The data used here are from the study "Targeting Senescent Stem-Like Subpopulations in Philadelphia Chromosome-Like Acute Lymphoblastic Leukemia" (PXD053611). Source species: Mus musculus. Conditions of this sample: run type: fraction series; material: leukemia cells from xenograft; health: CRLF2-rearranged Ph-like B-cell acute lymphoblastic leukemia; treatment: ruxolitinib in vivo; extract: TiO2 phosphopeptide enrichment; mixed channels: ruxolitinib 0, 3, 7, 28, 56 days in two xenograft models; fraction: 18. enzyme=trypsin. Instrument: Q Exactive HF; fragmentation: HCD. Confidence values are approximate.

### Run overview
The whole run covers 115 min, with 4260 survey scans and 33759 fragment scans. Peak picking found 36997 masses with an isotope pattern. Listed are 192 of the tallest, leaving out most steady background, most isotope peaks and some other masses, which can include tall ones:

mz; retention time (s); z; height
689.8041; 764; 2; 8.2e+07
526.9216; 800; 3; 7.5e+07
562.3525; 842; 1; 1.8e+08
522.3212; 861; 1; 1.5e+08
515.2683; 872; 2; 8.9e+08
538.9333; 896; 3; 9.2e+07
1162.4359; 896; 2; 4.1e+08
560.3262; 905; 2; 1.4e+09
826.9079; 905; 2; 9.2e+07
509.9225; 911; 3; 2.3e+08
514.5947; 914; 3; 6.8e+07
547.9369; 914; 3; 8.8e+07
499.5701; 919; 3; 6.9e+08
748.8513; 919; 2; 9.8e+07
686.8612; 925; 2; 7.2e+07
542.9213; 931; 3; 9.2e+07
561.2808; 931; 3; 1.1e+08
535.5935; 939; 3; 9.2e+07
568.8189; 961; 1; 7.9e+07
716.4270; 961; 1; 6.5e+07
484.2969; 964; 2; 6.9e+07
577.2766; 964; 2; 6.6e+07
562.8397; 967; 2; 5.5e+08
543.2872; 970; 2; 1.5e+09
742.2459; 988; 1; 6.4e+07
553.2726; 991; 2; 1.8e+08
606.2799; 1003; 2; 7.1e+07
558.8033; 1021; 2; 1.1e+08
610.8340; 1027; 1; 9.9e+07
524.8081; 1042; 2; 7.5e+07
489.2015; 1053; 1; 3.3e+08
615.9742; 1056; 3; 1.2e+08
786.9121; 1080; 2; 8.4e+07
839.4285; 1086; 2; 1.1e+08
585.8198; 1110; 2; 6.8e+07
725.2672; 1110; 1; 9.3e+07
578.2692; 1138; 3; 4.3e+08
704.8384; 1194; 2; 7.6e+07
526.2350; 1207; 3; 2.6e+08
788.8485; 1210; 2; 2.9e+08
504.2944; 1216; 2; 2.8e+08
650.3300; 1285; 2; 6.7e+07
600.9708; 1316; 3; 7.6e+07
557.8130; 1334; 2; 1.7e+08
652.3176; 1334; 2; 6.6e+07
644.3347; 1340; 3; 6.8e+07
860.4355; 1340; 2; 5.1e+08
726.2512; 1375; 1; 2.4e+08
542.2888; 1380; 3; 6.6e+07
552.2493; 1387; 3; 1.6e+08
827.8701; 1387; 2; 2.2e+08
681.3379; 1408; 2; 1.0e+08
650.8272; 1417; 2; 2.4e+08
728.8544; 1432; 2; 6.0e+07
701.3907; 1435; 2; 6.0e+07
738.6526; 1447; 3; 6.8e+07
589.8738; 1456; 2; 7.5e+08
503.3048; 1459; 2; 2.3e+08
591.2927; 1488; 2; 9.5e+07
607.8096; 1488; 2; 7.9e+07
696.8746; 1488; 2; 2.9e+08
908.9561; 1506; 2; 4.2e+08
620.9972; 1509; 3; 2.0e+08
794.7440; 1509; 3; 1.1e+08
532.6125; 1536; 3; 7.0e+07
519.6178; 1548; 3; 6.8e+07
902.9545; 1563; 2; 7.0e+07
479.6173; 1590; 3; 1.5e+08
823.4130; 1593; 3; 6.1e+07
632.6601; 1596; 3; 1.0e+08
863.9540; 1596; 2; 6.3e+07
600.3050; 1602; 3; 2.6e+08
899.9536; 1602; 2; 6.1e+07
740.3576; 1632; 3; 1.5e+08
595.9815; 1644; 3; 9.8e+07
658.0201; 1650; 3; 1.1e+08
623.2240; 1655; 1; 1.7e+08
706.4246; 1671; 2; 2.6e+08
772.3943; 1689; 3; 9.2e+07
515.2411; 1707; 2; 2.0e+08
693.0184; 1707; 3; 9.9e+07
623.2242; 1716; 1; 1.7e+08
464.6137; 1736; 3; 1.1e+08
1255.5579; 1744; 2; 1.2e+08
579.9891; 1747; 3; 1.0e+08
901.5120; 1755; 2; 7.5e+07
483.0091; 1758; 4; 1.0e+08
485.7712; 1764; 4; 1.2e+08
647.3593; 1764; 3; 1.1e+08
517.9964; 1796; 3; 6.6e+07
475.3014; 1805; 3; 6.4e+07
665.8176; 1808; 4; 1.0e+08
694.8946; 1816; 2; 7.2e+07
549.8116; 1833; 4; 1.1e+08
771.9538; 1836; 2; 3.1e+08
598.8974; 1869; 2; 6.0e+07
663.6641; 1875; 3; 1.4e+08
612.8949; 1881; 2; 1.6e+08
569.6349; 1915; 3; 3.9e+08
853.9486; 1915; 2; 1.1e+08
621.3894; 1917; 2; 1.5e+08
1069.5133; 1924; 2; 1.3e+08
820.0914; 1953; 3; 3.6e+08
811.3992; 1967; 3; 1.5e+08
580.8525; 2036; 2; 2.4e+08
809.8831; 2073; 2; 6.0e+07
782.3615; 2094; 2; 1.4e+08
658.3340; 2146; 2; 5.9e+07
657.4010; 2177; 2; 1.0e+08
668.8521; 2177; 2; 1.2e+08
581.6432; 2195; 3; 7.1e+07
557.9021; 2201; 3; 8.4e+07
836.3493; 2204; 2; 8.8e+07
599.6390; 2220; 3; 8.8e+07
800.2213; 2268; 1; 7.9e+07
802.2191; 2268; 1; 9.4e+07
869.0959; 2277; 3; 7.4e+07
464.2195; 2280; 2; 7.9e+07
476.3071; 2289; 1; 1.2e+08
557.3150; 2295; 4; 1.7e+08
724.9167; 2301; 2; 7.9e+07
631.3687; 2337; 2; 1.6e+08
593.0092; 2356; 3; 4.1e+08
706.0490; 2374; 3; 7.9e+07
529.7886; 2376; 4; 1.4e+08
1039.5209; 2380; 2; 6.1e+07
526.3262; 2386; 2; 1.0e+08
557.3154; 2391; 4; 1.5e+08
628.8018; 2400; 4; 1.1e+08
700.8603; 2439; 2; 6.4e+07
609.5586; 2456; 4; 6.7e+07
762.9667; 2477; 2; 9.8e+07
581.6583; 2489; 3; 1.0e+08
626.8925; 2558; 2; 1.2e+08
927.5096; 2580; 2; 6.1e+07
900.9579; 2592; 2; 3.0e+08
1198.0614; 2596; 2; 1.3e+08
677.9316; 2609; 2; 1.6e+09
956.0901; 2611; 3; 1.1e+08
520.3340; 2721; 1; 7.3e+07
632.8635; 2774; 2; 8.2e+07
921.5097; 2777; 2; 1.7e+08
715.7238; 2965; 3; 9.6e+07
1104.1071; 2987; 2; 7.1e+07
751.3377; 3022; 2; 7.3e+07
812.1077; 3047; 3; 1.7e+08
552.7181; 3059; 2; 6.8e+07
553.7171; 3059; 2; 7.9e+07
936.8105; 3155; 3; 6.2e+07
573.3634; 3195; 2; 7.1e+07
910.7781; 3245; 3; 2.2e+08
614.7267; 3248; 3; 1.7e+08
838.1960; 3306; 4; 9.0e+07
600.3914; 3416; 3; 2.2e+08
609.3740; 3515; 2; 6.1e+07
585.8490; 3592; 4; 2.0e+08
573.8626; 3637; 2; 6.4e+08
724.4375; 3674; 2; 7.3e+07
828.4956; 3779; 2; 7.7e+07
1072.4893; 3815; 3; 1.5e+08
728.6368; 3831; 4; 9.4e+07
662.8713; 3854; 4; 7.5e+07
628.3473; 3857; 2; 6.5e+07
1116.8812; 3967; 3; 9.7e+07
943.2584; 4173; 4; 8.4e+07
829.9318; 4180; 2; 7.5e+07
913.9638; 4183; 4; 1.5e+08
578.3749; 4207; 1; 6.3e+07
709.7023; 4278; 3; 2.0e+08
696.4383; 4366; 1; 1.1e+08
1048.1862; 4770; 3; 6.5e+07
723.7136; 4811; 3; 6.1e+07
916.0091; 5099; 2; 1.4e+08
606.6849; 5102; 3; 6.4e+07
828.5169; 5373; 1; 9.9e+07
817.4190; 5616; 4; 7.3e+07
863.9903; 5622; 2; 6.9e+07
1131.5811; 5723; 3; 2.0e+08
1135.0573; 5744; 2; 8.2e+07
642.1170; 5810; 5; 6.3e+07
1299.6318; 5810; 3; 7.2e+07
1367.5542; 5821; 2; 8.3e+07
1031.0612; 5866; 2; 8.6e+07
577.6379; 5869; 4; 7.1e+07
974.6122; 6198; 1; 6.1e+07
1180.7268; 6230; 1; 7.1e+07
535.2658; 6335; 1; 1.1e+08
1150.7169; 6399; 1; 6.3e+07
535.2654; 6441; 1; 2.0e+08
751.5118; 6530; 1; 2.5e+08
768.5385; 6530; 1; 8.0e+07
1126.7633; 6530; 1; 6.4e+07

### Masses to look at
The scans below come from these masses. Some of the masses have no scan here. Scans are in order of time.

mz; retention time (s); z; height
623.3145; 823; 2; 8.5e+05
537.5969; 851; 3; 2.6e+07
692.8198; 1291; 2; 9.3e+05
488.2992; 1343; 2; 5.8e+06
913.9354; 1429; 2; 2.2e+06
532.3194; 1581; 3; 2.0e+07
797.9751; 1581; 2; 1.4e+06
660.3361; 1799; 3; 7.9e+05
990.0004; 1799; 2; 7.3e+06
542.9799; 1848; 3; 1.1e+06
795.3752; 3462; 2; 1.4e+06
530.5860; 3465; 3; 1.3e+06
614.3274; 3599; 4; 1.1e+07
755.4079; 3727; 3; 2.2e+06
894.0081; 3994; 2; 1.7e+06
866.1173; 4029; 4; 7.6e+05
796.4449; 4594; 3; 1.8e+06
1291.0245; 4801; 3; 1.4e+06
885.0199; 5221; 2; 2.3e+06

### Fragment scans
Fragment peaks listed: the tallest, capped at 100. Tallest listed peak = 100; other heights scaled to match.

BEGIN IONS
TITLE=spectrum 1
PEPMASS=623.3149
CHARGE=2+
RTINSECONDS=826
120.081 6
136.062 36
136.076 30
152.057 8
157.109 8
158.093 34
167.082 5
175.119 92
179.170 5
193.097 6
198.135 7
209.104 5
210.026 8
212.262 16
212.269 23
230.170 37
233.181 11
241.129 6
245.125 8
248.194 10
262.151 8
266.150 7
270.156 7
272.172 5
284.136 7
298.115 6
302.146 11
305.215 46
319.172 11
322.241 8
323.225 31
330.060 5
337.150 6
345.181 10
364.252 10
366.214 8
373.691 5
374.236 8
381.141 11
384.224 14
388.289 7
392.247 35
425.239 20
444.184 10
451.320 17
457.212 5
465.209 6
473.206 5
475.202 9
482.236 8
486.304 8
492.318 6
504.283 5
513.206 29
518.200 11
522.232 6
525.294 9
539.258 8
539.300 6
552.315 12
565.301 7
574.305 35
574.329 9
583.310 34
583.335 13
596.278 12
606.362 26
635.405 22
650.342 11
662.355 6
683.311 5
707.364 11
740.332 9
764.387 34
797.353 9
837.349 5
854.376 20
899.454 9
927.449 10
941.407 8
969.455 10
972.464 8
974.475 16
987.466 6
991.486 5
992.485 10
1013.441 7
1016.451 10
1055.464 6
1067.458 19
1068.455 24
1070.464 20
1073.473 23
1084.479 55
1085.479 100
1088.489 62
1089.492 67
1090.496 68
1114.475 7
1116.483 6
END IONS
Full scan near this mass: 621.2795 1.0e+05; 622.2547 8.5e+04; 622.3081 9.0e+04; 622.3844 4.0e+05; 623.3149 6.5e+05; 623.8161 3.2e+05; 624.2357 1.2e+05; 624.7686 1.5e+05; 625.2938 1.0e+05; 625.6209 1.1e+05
Fragment annotation: immonium Y = 136.076; y1-H2O = 157.109; y1-NH3 = 158.093; y1 = 175.119; y2-NH3 = 245.125; y2 = 262.151; y3-NH3 = 302.146; tag ion = 305.215; y3 = 319.172; a1 = 364.252; b1 = 392.247; y4-NH3 = 465.209; y4 = 482.236; y5-NH3 = 522.232; y5 = 539.258; y6 = 596.278; b5 = 650.342; y7 = 683.311; b6 = 707.364; y8 = 740.332; b7 = 764.387; y9 = 797.353; y10-NH3 = 837.349; y10 = 854.376; a8 = 899.454; b8 = 927.449
Assignment: [TMTpro]-SGGGSGGYGSR 90%

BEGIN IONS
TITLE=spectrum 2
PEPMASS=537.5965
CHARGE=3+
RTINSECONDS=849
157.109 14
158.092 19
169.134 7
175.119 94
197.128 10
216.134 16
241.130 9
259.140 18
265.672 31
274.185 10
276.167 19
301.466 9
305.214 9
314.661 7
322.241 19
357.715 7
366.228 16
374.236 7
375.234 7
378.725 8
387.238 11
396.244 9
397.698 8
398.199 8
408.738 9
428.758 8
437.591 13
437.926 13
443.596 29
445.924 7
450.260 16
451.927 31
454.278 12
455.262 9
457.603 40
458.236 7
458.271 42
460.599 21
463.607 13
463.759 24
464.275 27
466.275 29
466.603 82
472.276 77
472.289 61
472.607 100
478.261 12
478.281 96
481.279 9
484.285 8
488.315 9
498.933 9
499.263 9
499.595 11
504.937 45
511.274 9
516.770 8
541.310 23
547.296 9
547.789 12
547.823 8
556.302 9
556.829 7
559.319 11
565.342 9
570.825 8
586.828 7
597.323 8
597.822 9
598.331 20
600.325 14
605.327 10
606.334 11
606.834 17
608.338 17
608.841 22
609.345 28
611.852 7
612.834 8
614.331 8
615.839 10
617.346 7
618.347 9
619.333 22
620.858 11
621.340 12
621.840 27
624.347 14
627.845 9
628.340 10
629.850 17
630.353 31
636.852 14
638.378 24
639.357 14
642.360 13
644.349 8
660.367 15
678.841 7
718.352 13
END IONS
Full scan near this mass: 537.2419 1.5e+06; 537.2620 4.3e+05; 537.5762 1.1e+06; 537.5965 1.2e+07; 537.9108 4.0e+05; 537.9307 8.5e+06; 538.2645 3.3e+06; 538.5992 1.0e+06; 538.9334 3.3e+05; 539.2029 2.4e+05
Fragment annotation: y1-H2O = 157.109; y1-NH3 = 158.092; y1 = 175.119; y2-NH3 = 259.140; b2-H3PO4²⁺ = 265.672; y2 = 276.167; tag ion = 305.214; b2²⁺ = 314.661; y3 = 375.234; b4-H3PO4²⁺ = 387.238; y4-H2O = 454.278; y4-NH3 = 455.262; y4 = 472.289; prec-H3PO4³⁺ = 504.937; y5-H3PO4 = 541.310; a2 = 600.325; y6-H3PO4 = 642.360
Assignment: [TMTpro]-S[Phospho]RSRTS[Phospho]PVTR 45%; alternatively [TMTpro]-S[Phospho]RS[Phospho]RTSPVTR 25%; alternatively [TMTpro]-S[Phospho]RSRT[Phospho]SPVTR 25%

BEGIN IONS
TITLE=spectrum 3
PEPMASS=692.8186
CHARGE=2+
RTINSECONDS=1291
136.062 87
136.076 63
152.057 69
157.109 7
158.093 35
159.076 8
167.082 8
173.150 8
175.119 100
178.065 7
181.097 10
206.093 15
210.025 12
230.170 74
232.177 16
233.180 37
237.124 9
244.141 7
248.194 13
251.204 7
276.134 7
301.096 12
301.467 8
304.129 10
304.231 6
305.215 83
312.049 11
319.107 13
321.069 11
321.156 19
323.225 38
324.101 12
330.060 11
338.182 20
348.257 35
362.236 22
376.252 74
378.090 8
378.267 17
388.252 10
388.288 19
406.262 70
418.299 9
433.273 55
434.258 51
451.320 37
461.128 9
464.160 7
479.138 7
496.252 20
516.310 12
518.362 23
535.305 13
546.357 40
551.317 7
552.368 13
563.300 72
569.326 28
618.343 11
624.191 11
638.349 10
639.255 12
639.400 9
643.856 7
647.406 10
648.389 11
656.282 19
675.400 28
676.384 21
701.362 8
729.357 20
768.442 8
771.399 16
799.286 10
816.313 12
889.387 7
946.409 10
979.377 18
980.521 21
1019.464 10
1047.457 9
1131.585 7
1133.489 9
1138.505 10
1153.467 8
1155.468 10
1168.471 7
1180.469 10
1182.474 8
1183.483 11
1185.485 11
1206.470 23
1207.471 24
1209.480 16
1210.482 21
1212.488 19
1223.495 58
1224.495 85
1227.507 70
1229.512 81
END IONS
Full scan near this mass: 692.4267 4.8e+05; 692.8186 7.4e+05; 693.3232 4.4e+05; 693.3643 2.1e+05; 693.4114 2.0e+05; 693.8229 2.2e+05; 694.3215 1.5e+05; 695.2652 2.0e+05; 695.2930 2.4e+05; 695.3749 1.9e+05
Fragment annotation: immonium Y = 136.076; y1-H2O = 157.109; y1-NH3 = 158.093; y1 = 175.119; internal C[Carbamidomethyl]GT-H2O = 301.096; tag ion = 305.215; internal C[Carbamidomethyl]GT = 319.107; y2-NH3 = 321.156; y2 = 338.182; internal C[Carbamidomethyl]C[Carbamidomethyl]G = 378.090; a1 = 378.267; b1 = 406.262; internal C[Carbamidomethyl]C[Carbamidomethyl]GT = 479.138; y4 = 496.252; b2-H2O = 551.317; b2 = 569.326; y5-NH3 = 639.255; y5 = 656.282; a3 = 701.362; b3 = 729.357; y6-NH3 = 799.286; y6 = 816.313; b4 = 889.387; b5 = 946.409; y7 = 979.377; a6 = 1019.464; b6 = 1047.457
Assignment: [TMTpro]-TYC[Carbamidomethyl]C[Carbamidomethyl]GTYR 99%

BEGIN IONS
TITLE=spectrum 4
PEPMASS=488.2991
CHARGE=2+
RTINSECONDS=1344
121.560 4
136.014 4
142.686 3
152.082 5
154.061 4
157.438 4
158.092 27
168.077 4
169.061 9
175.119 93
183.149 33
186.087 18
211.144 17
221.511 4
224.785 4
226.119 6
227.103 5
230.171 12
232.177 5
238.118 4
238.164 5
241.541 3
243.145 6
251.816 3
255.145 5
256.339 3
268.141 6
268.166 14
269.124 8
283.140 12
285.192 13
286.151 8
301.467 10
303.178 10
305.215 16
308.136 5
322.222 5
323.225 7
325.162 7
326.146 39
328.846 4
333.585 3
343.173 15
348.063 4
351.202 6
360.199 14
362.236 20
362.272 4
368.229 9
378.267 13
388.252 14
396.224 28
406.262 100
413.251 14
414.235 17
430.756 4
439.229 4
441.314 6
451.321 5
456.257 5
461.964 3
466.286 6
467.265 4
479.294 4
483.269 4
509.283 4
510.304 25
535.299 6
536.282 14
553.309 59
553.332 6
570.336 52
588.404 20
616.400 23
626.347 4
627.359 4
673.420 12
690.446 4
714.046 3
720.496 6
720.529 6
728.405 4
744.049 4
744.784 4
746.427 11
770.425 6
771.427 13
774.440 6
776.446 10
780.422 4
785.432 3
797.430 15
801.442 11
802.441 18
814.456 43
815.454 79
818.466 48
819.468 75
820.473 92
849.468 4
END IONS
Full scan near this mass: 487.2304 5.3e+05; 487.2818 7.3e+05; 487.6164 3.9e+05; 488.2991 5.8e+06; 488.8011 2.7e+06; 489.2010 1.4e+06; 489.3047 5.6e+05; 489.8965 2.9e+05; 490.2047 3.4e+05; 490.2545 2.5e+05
Fragment annotation: no ion series assigned
Assignment: unknown

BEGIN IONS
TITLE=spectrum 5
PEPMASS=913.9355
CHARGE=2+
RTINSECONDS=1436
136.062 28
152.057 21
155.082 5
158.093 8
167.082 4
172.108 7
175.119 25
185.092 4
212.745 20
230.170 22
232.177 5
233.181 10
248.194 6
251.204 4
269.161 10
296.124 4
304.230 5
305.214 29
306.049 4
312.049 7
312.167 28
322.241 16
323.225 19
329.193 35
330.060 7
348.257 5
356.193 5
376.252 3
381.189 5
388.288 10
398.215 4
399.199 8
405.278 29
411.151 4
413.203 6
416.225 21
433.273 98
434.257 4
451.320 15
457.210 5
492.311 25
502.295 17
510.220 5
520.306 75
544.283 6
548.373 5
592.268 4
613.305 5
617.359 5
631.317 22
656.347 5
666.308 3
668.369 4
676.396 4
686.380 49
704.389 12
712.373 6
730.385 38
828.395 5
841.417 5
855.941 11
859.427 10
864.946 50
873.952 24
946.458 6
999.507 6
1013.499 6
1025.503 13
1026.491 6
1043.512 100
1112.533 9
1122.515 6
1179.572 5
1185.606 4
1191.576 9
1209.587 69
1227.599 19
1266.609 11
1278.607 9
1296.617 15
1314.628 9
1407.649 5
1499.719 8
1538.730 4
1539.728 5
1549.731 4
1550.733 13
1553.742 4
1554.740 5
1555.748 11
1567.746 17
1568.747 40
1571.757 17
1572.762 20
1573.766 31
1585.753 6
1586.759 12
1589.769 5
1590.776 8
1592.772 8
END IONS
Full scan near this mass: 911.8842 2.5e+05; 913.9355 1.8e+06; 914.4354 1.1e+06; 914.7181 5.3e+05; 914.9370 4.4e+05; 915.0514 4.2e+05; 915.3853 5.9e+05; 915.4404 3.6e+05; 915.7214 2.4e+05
Fragment annotation: internal PG = 155.082; y1-NH3 = 158.093; internal SP-H2O = 167.082; y1 = 175.119; internal SP = 185.092; tag ion = 305.214; y3-NH3 = 312.167; y3 = 329.193; y4-H2O = 398.215; y4-NH3 = 399.199; a1 = 405.278; internal PSEV = 413.203; y4 = 416.225; b1 = 433.273; a2 = 492.311; b2-H2O = 502.295; b2 = 520.306; y5 = 544.283; y6-H2O = 613.305; b3 = 617.359; y6 = 631.317; b4-H3PO4 = 686.380; y7-H2O = 712.373; y7 = 730.385; y8-H2O = 841.417; y8 = 859.427; prec-H3PO4²⁺ = 864.946; y9 = 946.458; b7-H3PO4 = 999.507; y10-H2O = 1025.503; y10-NH3 = 1026.491; y10 = 1043.512; y11-H3PO4 = 1112.533; b9-H3PO4 = 1185.606; y12-H3PO4 = 1209.587; y13-H3PO4 = 1296.617
Assignment: [TMTpro]-QSPS[Phospho]PSEVSQSPGR 99%

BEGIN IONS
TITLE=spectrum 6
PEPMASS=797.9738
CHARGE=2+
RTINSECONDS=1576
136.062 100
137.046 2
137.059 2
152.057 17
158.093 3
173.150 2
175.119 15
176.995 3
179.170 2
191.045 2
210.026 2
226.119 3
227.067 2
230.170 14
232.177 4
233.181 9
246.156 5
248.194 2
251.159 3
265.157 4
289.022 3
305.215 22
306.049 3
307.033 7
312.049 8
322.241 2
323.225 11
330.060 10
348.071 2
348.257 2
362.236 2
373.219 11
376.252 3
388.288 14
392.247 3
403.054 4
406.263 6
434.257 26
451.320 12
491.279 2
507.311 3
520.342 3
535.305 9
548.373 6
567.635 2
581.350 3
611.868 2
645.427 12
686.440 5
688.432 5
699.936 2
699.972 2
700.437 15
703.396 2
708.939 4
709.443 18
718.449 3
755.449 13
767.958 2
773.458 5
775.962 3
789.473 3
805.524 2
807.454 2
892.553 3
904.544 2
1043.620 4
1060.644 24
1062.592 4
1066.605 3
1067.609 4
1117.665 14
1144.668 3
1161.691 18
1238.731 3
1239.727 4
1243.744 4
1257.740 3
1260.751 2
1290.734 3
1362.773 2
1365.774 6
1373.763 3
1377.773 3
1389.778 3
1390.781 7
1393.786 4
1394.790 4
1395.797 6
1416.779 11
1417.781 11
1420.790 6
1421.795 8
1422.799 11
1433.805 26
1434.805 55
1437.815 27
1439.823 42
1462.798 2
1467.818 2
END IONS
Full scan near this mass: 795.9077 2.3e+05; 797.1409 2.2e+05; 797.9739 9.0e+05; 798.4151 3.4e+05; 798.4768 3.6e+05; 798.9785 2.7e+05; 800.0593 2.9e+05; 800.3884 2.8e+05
Fragment annotation: y1-NH3 = 158.093; y1 = 175.119; tag ion = 305.215; y3 = 373.219; a1 = 406.263; b1 = 434.257; a2 = 507.311; b2 = 535.305; y8²⁺ = 581.350; b6²⁺ = 611.868; b4 = 703.396; y4 = 805.524; y5 = 892.553; y7-NH3 = 1043.620; y7 = 1060.644; y8-NH3 = 1144.668; y8 = 1161.691
Assignment: [TMTpro]-ETPASK[TMTpro]PTR 99%

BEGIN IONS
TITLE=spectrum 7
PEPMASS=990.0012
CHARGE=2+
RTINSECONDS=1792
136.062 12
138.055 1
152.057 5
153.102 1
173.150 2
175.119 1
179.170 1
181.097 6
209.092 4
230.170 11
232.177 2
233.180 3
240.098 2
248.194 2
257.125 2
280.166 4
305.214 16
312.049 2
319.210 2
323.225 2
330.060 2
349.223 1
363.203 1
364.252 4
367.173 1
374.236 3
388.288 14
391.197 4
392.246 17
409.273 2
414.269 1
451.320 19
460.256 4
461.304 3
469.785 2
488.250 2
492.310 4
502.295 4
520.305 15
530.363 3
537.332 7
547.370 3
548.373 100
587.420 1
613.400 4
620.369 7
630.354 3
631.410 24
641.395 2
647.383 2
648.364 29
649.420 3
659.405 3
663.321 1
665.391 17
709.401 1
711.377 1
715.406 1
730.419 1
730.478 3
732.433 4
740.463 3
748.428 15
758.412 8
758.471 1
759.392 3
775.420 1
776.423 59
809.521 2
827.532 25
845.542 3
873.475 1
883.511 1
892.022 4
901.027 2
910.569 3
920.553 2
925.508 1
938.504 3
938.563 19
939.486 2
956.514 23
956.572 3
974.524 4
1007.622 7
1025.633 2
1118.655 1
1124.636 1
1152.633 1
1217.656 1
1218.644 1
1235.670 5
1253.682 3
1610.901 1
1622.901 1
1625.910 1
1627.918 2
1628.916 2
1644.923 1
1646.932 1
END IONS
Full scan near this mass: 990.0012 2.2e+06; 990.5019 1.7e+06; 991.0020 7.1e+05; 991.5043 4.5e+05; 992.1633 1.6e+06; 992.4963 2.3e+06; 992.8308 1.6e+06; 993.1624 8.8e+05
Fragment annotation: internal QQ = 257.125; tag ion = 305.214; a1 = 364.252; b1 = 392.246; y5-H3PO4²⁺ = 414.269; y1 = 451.320; a2 = 492.310; b2-H2O = 502.295; b2 = 520.305; y2-H2O = 530.363; y2 = 548.373; a3 = 620.369; b3-H2O = 630.354; y3-H3PO4 = 631.410; b3 = 648.364; y3-H2O = 711.377; y4-H3PO4 = 730.478; a4 = 748.428; b4-H2O = 758.412; b4-NH3 = 759.392; b4 = 776.423; y5-H3PO4 = 827.532; b5 = 873.475; y5 = 925.508; b6-H3PO4 = 956.514; b8-H3PO4 = 1152.633
Assignment: [TMTpro]-SQQQPT[Phospho]PVT[Phospho]PK[TMTpro] 99%

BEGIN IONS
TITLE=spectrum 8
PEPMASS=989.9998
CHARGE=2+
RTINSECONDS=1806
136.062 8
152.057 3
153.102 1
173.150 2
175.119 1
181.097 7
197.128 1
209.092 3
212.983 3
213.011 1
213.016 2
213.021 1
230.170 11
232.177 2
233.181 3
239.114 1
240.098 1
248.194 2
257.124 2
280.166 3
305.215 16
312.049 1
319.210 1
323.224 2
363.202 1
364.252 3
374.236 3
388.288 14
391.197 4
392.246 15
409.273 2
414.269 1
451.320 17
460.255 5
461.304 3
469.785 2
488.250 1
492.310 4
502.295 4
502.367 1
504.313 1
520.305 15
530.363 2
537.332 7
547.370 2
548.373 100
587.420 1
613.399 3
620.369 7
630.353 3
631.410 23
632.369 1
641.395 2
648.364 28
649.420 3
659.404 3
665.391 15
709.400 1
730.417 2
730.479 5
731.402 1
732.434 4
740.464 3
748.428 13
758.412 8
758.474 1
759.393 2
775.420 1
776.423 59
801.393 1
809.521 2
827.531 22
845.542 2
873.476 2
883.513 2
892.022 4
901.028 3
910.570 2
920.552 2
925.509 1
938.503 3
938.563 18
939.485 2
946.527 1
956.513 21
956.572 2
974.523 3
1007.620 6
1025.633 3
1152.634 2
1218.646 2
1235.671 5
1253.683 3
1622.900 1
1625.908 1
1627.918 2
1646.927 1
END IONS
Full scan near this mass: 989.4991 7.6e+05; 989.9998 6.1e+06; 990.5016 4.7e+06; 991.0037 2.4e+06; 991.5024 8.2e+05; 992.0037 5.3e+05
Same precursor as scan 7 and at about the same time. The peaks in common include scan 7's b1, b2, b3, b4, b5, y1, y2 and y5.
Fragment annotation: internal PV = 197.128; internal QQ = 257.124; tag ion = 305.215; a1 = 364.252; b1 = 392.246; y5-H3PO4²⁺ = 414.269; y1 = 451.320; a2 = 492.310; b2-H2O = 502.295; b2 = 520.305; y2-H2O = 530.363; y2 = 548.373; a3 = 620.369; b3-H2O = 630.353; y3-H3PO4 = 631.410; b3 = 648.364; y4-H3PO4 = 730.479; a4 = 748.428; b4-H2O = 758.412; b4-NH3 = 759.393; b4 = 776.423; y5-H3PO4 = 827.531; b5 = 873.476; y5 = 925.509; b6-H3PO4 = 956.513; b8-H3PO4 = 1152.634
Assignment: [TMTpro]-SQQQPT[Phospho]PVT[Phospho]PK[TMTpro] 99%

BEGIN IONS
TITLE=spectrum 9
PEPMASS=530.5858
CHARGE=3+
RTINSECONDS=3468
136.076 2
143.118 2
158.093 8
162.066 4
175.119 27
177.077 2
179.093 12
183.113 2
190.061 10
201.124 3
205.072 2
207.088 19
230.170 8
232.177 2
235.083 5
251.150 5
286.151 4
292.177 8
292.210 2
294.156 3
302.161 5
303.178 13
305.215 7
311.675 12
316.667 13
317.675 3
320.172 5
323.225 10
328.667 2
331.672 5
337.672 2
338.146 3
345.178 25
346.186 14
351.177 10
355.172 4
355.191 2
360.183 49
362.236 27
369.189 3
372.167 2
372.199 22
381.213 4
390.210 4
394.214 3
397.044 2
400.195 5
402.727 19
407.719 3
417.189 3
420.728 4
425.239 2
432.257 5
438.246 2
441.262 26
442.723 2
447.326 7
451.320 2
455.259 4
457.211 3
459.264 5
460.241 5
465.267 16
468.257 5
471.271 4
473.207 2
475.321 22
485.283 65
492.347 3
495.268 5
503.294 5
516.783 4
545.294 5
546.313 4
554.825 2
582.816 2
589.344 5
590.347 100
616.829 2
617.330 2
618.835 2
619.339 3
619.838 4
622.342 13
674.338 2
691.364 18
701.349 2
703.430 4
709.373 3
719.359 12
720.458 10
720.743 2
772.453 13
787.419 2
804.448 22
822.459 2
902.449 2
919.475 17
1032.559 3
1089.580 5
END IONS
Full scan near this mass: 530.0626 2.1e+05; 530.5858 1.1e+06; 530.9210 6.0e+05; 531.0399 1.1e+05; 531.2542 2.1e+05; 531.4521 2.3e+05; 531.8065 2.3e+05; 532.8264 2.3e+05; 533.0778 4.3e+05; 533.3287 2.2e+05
Fragment annotation: y1-NH3 = 158.093; y1 = 175.119; y2-NH3 = 286.151; y2 = 303.178; tag ion = 305.215; y5-H3PO4²⁺ = 311.675; b1 = 362.236; y3-H3PO4 = 372.199; a2 = 447.326; b6-H3PO4²⁺ = 455.259; b2 = 475.321; y4-H3PO4 = 485.283; b3 = 590.347; y5-H3PO4 = 622.342; b4 = 703.430; b5-H3PO4 = 772.453
Assignment: [TMTpro]-GLDIS[Phospho]HIS[Phospho]QR 99%

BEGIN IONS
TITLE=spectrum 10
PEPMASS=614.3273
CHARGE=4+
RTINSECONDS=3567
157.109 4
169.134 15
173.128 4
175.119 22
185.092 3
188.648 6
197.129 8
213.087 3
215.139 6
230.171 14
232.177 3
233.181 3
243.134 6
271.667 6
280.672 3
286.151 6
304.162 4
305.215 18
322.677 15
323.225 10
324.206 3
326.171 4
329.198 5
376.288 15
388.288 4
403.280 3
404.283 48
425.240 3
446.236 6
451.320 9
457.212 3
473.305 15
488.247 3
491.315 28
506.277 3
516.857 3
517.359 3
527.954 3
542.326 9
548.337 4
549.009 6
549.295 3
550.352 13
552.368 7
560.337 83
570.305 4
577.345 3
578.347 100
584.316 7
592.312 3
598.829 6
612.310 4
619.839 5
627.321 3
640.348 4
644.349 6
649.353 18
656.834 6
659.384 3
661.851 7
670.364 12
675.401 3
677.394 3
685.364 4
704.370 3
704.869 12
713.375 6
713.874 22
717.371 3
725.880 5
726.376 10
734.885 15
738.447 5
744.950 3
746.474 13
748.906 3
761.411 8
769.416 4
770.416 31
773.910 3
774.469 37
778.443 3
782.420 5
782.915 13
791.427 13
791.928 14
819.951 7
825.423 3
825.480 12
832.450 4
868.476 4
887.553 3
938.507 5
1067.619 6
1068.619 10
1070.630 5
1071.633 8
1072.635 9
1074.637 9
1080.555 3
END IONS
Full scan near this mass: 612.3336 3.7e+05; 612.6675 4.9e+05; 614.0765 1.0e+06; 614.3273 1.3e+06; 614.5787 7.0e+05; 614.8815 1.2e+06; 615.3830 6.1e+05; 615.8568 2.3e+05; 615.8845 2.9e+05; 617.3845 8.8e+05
Fragment annotation: y1-H2O = 157.109; internal PV-CO = 169.134; y1 = 175.119; internal SP = 185.092; internal PV = 197.129; internal LE-CO = 215.139; internal LE = 243.134; y2-H2O = 286.151; y2 = 304.162; tag ion = 305.215; y5²⁺ = 322.677; a1 = 376.288; b1 = 404.283; b2-H2O = 473.305; b2 = 491.315; y8-H3PO4²⁺ = 506.277; a3 = 550.352; b3-H2O = 560.337; y9-H3PO4²⁺ = 570.305; b3 = 578.347; y10-H3PO4²⁺ = 619.839; y5-NH3 = 627.321; y5 = 644.349; y11-H3PO4²⁺ = 670.364; b4 = 675.401; y12-H3PO4²⁺ = 734.885; a5 = 746.474; b5 = 774.469; y13-H3PO4²⁺ = 791.427; y13-H3PO4²⁺ M+1 = 791.928; b6 = 887.553
Assignment: [TMTpro]-VSSPVLETVQQRT[Phospho]PSRER isolated at M+1 99%

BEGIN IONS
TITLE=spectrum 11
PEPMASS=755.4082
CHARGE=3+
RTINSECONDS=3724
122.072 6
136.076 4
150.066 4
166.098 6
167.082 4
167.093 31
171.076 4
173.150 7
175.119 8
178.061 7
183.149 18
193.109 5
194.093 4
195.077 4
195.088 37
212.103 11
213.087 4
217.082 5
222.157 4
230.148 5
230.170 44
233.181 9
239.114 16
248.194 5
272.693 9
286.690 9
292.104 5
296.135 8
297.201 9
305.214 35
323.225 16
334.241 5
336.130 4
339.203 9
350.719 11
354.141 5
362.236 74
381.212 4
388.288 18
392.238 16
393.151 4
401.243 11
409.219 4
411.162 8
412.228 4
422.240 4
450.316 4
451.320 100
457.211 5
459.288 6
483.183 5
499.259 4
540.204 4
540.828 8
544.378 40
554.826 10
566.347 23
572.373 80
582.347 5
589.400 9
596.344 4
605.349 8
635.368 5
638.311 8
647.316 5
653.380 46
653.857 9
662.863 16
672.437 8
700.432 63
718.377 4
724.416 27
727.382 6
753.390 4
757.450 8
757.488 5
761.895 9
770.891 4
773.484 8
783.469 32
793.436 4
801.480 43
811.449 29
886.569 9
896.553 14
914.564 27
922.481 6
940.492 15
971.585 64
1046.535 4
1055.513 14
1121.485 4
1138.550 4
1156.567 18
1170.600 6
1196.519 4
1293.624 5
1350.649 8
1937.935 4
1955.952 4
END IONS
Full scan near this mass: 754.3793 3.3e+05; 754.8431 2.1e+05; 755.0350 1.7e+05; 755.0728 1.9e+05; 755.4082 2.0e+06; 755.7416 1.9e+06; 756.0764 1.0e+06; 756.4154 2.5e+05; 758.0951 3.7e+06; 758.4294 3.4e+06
Fragment annotation: internal GH-CO = 167.093; internal GH = 195.088; internal TD = 217.082; internal HT = 239.114; internal GHT = 296.135; tag ion = 305.214; a1 = 334.241; internal HTD-H2O = 336.130; internal PIQ = 339.203; internal HTD = 354.141; b1 = 362.236; internal TLGH = 409.219; internal GHTD = 411.162; y1 = 451.320; b2 = 459.288; internal HTDE = 483.183; a3 = 544.378; b8²⁺ = 554.826; y2 = 566.347; b3 = 572.373; b9-H2O²⁺ = 596.344; b9²⁺ = 605.349; y3-H2O = 635.368; y9-H2O²⁺ = 638.311; y9²⁺ = 647.316; y3 = 653.380; b10-H2O²⁺ = 653.857; b10²⁺ = 662.863; a4 = 672.437; b4 = 700.432; b11-H2O²⁺ = 718.377; y4 = 724.416; b11²⁺ = 727.382; b12-H2O²⁺ = 761.895; a5 = 773.484; b5-H2O = 783.469; y5-H2O = 793.436; b5 = 801.480; y5 = 811.449; a6 = 886.569; b6-H2O = 896.553; b6 = 914.564; y6-H2O = 922.481; y6 = 940.492; b7 = 971.585; y7 = 1055.513; y8-H2O = 1138.550; y8 = 1156.567; y9 = 1293.624; y10 = 1350.649
Assignment: [TMTpro]-GPIQTLGHTDESASDK[TMTpro] 99%

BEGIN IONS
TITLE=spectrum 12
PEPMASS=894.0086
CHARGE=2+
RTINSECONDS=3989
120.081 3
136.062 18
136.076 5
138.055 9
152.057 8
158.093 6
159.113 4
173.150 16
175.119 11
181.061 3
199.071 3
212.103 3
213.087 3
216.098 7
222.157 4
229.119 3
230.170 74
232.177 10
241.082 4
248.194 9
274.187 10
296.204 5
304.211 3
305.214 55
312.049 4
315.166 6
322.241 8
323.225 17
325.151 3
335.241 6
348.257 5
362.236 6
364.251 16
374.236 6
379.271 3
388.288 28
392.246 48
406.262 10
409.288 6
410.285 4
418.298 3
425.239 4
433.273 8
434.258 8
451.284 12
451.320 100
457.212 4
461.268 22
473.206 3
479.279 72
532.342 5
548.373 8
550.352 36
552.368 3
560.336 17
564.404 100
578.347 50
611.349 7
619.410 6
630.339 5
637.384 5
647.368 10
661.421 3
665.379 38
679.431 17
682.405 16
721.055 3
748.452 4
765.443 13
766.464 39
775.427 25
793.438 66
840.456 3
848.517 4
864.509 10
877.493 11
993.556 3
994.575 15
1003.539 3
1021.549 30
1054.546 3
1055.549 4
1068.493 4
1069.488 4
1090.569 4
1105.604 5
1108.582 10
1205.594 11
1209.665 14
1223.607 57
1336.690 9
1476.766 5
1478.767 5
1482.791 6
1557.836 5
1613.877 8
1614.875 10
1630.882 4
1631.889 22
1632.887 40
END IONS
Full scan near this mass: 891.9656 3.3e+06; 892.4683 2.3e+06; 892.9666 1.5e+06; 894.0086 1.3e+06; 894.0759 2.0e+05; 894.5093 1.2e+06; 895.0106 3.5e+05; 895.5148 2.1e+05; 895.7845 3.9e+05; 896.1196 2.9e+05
Fragment annotation: internal SQ = 216.098; internal VE = 229.119; tag ion = 305.214; internal VSQ = 315.166; a1 = 364.251; b1 = 392.246; a2 = 451.284; y1 = 451.320; b2-H2O = 461.268; b2 = 479.279; a3 = 550.352; b3-H2O = 560.336; y2 = 564.404; b3 = 578.347; a4 = 637.384; b4-H2O = 647.368; y3-H2O = 661.421; b4 = 665.379; y3 = 679.431; y4-H2O = 748.452; a5 = 765.443; y4 = 766.464; b5-H2O = 775.427; b5 = 793.438; y5-H2O = 877.493; a7 = 993.556; y6 = 994.575; b7-H2O = 1003.539; b7 = 1021.549; b8-H2O = 1090.569; y7-NH3 = 1105.604; b8 = 1108.582; b9-H2O = 1205.594; y8 = 1209.665; b9 = 1223.607; b10 = 1336.690
Assignment: [TMTpro]-SSVSQVESDLK[TMTpro] 99%

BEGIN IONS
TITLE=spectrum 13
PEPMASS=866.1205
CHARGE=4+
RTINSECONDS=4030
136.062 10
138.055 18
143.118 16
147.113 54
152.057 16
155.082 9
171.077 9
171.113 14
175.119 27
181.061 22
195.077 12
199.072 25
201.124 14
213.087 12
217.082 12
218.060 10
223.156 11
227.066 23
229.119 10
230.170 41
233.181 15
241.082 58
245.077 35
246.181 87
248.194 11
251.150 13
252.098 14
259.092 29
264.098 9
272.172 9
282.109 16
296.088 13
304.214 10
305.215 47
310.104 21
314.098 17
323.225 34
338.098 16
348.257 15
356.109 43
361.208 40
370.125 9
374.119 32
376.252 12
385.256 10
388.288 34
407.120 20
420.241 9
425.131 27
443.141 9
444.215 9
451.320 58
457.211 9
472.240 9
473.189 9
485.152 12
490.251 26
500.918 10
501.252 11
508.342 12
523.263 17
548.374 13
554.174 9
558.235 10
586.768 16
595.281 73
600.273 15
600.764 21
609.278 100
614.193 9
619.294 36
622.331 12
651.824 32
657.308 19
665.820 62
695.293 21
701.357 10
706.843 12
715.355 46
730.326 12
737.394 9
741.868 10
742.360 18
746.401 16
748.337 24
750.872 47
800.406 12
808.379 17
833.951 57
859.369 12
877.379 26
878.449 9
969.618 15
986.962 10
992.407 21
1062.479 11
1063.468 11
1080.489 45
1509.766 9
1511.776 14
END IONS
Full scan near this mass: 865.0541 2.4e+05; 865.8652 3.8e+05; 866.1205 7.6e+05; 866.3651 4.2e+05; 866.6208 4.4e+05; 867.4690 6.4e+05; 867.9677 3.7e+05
Fragment annotation: no ion series assigned
Assignment: no reliable match

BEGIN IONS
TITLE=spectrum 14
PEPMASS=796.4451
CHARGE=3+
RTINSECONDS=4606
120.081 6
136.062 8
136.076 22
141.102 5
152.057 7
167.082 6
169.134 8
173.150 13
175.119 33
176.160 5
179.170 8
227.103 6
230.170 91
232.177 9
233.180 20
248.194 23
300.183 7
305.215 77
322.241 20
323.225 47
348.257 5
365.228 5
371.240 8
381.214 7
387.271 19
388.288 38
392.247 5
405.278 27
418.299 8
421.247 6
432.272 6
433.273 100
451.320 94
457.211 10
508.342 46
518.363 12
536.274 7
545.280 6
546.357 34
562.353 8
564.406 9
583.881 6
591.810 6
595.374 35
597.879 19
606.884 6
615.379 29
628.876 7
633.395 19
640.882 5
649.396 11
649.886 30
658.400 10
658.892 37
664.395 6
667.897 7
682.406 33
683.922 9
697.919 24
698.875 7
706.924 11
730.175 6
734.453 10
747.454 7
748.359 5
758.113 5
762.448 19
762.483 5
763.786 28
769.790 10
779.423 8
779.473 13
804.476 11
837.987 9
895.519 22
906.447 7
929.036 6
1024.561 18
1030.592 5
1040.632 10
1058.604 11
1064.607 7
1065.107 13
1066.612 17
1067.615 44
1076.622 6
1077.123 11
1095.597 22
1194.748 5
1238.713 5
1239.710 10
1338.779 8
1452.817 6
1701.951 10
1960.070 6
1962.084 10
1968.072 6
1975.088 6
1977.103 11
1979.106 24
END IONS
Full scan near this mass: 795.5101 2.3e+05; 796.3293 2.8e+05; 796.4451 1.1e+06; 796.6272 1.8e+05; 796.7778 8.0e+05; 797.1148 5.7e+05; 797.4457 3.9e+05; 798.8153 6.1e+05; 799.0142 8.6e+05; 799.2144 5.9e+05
Fragment annotation: immonium F = 120.081; tag ion = 305.215; a1 = 405.278; b1 = 433.273; y1 = 451.320; y2 = 508.342; a2 = 518.363; b2 = 546.357; y3 = 595.374; b5-H3PO4²⁺ = 597.879; b3-H3PO4 = 615.379; b6-H3PO4²⁺ = 633.395; y4-H2O = 664.395; y4 = 682.406; b7-H3PO4²⁺ = 697.919; b8-H3PO4²⁺ = 747.454; b4-H3PO4 = 762.448; prec-H3PO4³⁺ = 763.786; y5-NH3 = 779.423; b9-H3PO4²⁺ = 804.476; y10²⁺ = 837.987; y6 = 895.519; y12-H3PO4²⁺ = 929.036; y7 = 1024.561; y8 = 1095.597; b5-H3PO4 = 1194.748
Assignment: [TMTpro]-QIS[Phospho]FK[TMTpro]AEVNSSGK[TMTpro] 99%

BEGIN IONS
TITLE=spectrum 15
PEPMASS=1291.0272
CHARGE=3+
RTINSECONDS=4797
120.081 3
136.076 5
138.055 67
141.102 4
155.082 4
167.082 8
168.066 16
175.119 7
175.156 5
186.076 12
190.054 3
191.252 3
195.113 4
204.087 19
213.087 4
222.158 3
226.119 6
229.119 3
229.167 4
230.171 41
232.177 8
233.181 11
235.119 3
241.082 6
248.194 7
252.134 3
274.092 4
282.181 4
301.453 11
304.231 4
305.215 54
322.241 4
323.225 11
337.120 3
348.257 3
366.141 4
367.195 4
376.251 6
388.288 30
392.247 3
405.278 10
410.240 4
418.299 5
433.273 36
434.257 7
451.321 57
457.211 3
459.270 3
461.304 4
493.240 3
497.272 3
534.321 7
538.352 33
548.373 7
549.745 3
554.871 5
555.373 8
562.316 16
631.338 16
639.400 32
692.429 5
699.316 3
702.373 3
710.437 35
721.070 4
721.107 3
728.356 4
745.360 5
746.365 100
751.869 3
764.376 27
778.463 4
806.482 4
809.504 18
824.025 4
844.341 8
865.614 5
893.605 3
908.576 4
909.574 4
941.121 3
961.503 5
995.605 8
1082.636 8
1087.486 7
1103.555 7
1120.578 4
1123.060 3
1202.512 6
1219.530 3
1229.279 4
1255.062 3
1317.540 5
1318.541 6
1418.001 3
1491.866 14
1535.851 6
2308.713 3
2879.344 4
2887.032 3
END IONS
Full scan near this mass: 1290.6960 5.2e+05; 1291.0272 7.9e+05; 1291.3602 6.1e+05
Fragment annotation: internal DP = 213.087; internal PAL = 282.181; tag ion = 305.215; a1 = 405.278; internal PALQ = 410.240; b1 = 433.273; y1 = 451.321; internal PALQS = 497.272; a2 = 534.321; y2 = 538.352; b2 = 562.316; b3-H3PO4 = 631.338; y3 = 639.400; y4-H2O = 692.429; y4 = 710.437; b4-H3PO4 = 746.365; y5 = 809.504; b4 = 844.341; internal K[TMTpro]K[TMTpro] = 865.614; y6 = 908.576; y6 M+1 = 909.574; y7 = 995.605; y8 = 1082.636; b7-H3PO4 = 1087.486; b8-H3PO4 = 1202.512; b9-H3PO4 = 1317.540; b9-H3PO4 M+1 = 1318.541; y12 = 1491.866
Assignment: [TMTpro]-QES[Phospho]DPEDDDVK[TMTpro]K[TMTpro]PALQSSVVATSK[TMTpro] isolated at M+1 99%

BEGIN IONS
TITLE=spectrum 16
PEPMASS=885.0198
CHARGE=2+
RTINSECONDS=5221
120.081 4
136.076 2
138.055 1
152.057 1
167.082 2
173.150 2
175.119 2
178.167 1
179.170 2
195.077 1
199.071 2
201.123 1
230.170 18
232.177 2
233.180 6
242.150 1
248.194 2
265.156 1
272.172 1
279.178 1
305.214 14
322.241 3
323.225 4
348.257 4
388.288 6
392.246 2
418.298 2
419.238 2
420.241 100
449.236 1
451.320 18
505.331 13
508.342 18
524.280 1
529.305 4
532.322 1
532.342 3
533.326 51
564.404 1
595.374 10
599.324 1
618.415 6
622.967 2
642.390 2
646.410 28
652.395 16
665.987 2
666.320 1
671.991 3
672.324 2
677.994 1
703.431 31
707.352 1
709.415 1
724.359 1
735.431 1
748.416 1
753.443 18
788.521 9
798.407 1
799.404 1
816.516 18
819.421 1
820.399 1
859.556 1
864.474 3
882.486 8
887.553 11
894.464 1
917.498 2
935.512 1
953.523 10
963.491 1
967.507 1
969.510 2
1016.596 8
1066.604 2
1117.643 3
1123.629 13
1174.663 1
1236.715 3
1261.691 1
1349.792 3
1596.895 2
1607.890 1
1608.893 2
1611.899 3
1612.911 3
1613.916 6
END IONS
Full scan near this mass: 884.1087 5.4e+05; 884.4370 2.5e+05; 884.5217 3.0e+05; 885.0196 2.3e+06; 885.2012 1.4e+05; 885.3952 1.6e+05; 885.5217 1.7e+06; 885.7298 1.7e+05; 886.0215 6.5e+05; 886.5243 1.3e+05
Fragment annotation: internal GLA = 242.150; tag ion = 305.214; a1 = 392.246; b1 = 420.241; y1 = 451.320; a2 = 505.331; y2 = 508.342; b2 = 533.326; y3 = 595.374; a3 = 618.415; b3 = 646.410; y4 = 652.395; b4 = 703.431; y5-H2O = 735.431; y5 = 753.443; a5 = 788.521; b5 = 816.516; a6 = 859.556; y6-H2O = 864.474; y6 = 882.486; b6 = 887.553; y7-H2O = 935.512; y7 = 953.523; b7 = 1016.596; y8 = 1066.604; b8 = 1117.643; y9 = 1123.629; b9 = 1174.663; y10 = 1236.715; b10 = 1261.691; y11 = 1349.792
Assignment: [TMTpro]-DIIGLAETGSGK[TMTpro] 99%

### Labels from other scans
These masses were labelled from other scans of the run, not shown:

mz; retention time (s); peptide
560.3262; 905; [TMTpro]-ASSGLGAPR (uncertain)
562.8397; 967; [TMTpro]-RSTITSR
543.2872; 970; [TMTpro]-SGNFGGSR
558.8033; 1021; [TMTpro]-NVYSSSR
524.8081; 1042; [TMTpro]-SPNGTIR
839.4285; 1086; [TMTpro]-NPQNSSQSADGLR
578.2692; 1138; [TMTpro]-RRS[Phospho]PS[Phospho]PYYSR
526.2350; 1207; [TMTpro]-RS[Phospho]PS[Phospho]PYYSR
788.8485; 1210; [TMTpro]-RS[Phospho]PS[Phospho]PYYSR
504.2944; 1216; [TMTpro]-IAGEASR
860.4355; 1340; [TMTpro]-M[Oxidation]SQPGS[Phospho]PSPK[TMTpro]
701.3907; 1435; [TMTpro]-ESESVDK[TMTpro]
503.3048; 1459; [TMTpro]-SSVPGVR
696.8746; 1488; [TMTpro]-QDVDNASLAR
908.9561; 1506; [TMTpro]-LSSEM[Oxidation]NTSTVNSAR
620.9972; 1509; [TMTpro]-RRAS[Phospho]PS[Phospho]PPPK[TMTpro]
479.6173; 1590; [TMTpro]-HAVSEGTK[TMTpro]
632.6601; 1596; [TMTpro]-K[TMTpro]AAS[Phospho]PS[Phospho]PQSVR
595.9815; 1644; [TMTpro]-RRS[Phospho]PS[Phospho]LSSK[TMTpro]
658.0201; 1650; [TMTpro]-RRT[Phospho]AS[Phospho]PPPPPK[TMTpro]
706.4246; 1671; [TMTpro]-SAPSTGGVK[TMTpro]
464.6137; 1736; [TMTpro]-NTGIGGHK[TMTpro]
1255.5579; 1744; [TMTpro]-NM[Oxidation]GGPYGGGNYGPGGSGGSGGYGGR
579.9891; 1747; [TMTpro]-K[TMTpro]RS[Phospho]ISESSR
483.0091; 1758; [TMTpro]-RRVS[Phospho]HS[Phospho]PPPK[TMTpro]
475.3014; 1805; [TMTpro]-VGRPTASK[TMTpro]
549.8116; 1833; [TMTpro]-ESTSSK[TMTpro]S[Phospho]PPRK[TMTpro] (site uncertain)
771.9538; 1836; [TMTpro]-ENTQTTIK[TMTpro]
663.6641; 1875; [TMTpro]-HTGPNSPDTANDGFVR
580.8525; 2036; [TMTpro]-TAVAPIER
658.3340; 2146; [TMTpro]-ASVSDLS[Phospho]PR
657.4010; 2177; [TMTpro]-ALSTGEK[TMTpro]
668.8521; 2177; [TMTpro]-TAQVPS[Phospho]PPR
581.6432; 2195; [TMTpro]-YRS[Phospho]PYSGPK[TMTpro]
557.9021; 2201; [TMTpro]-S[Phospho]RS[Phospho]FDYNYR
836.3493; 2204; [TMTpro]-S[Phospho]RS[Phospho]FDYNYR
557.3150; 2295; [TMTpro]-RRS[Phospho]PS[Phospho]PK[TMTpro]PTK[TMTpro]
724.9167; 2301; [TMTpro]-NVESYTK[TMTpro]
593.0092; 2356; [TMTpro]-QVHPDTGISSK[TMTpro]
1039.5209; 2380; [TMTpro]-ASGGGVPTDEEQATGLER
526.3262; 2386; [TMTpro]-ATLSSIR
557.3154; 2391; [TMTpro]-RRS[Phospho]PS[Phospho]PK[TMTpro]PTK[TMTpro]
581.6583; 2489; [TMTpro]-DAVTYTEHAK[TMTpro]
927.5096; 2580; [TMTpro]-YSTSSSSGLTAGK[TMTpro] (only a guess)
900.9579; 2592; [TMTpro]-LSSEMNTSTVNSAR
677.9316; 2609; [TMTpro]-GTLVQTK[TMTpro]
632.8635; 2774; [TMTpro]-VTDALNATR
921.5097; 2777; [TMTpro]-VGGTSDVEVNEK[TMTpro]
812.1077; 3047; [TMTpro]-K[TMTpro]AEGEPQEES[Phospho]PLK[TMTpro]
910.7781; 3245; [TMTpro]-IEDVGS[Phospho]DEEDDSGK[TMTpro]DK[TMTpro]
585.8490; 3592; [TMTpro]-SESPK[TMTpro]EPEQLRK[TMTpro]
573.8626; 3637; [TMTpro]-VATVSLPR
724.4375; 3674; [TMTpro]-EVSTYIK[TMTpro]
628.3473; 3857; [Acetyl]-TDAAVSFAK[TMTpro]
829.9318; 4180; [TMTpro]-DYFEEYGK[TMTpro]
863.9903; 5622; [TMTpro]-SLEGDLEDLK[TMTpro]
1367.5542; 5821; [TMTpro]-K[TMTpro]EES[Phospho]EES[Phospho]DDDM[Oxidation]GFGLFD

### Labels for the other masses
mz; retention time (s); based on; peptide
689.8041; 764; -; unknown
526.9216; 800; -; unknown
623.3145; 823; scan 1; [TMTpro]-SGGGSGGYGSR
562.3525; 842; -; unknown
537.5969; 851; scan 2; [TMTpro]-S[Phospho]RSRTS[Phospho]PVTR (site uncertain)
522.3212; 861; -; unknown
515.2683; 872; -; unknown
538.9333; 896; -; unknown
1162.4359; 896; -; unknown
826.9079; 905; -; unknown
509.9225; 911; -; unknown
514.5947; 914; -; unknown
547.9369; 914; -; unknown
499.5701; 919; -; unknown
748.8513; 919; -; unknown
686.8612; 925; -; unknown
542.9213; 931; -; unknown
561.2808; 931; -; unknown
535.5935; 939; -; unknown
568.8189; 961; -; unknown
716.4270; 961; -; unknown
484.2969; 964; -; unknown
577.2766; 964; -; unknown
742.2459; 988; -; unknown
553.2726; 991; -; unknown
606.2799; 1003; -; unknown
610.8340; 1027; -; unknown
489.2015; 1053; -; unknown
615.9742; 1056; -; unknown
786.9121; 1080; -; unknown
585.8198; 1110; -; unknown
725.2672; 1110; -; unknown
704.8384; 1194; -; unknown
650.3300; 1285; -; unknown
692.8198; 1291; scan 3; [TMTpro]-TYC[Carbamidomethyl]C[Carbamidomethyl]GTYR
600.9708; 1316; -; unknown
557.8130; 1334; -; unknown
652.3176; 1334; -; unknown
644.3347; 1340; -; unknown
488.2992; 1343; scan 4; unknown
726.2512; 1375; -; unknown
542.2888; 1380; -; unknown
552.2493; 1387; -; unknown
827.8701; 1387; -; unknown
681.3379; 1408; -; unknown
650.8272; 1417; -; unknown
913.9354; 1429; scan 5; [TMTpro]-QSPS[Phospho]PSEVSQSPGR
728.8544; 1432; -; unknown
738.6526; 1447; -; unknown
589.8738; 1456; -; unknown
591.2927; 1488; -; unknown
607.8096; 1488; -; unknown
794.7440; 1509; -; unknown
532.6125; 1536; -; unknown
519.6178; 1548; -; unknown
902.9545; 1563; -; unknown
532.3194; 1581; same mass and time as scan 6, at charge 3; [TMTpro]-ETPASK[TMTpro]PTR
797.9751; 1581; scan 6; [TMTpro]-ETPASK[TMTpro]PTR
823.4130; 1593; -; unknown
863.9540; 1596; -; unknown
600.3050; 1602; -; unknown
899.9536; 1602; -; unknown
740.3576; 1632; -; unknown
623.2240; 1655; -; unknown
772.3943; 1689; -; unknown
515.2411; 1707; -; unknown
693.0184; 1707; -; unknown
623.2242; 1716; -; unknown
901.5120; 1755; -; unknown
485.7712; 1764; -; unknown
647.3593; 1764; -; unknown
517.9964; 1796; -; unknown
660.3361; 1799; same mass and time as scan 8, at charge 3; [TMTpro]-SQQQPT[Phospho]PVT[Phospho]PK[TMTpro]
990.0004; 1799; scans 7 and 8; [TMTpro]-SQQQPT[Phospho]PVT[Phospho]PK[TMTpro]
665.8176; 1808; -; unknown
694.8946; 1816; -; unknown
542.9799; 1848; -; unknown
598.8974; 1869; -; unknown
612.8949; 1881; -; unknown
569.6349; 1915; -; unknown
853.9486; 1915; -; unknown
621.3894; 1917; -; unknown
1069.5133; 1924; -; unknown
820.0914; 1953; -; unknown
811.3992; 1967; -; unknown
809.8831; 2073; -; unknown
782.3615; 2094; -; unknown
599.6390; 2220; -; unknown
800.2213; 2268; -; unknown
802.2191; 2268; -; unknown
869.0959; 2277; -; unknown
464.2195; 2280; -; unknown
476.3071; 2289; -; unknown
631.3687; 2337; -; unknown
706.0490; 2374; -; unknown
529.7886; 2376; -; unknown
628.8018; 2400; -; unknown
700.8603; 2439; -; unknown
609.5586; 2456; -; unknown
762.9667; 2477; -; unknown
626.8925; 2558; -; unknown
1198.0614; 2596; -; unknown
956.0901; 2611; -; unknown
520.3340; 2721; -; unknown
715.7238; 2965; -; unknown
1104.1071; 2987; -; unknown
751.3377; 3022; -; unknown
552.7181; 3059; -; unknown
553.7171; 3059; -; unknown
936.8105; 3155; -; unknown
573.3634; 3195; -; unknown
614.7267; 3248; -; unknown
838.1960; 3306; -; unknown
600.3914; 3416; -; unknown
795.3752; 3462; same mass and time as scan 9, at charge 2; [TMTpro]-GLDIS[Phospho]HIS[Phospho]QR
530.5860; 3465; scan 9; [TMTpro]-GLDIS[Phospho]HIS[Phospho]QR
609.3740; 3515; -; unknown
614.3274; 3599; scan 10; [TMTpro]-VSSPVLETVQQRT[Phospho]PSRER isolated at M+1
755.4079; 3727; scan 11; [TMTpro]-GPIQTLGHTDESASDK[TMTpro]
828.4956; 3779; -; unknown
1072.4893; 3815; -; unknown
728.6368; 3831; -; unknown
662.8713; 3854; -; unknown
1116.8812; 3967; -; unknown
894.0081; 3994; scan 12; [TMTpro]-SSVSQVESDLK[TMTpro]
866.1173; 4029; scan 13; unknown
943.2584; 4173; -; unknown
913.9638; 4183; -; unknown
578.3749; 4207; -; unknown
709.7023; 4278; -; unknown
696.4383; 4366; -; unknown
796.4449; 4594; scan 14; [TMTpro]-QIS[Phospho]FK[TMTpro]AEVNSSGK[TMTpro]
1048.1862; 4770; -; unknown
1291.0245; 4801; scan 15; [TMTpro]-QES[Phospho]DPEDDDVK[TMTpro]K[TMTpro]PALQSSVVATSK[TMTpro] isolated at M+1
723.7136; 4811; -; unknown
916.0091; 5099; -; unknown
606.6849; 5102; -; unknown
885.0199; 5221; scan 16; [TMTpro]-DIIGLAETGSGK[TMTpro]
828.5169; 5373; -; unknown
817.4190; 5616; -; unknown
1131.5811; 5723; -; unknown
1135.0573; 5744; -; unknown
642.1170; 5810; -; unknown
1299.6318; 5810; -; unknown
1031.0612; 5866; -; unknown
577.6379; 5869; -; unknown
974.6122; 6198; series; likely an ethoxylated polymer, one of a series 44.026 Da apart in neutral mass
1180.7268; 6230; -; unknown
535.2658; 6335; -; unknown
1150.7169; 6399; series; likely an ethoxylated polymer, one of a series 44.026 Da apart in neutral mass
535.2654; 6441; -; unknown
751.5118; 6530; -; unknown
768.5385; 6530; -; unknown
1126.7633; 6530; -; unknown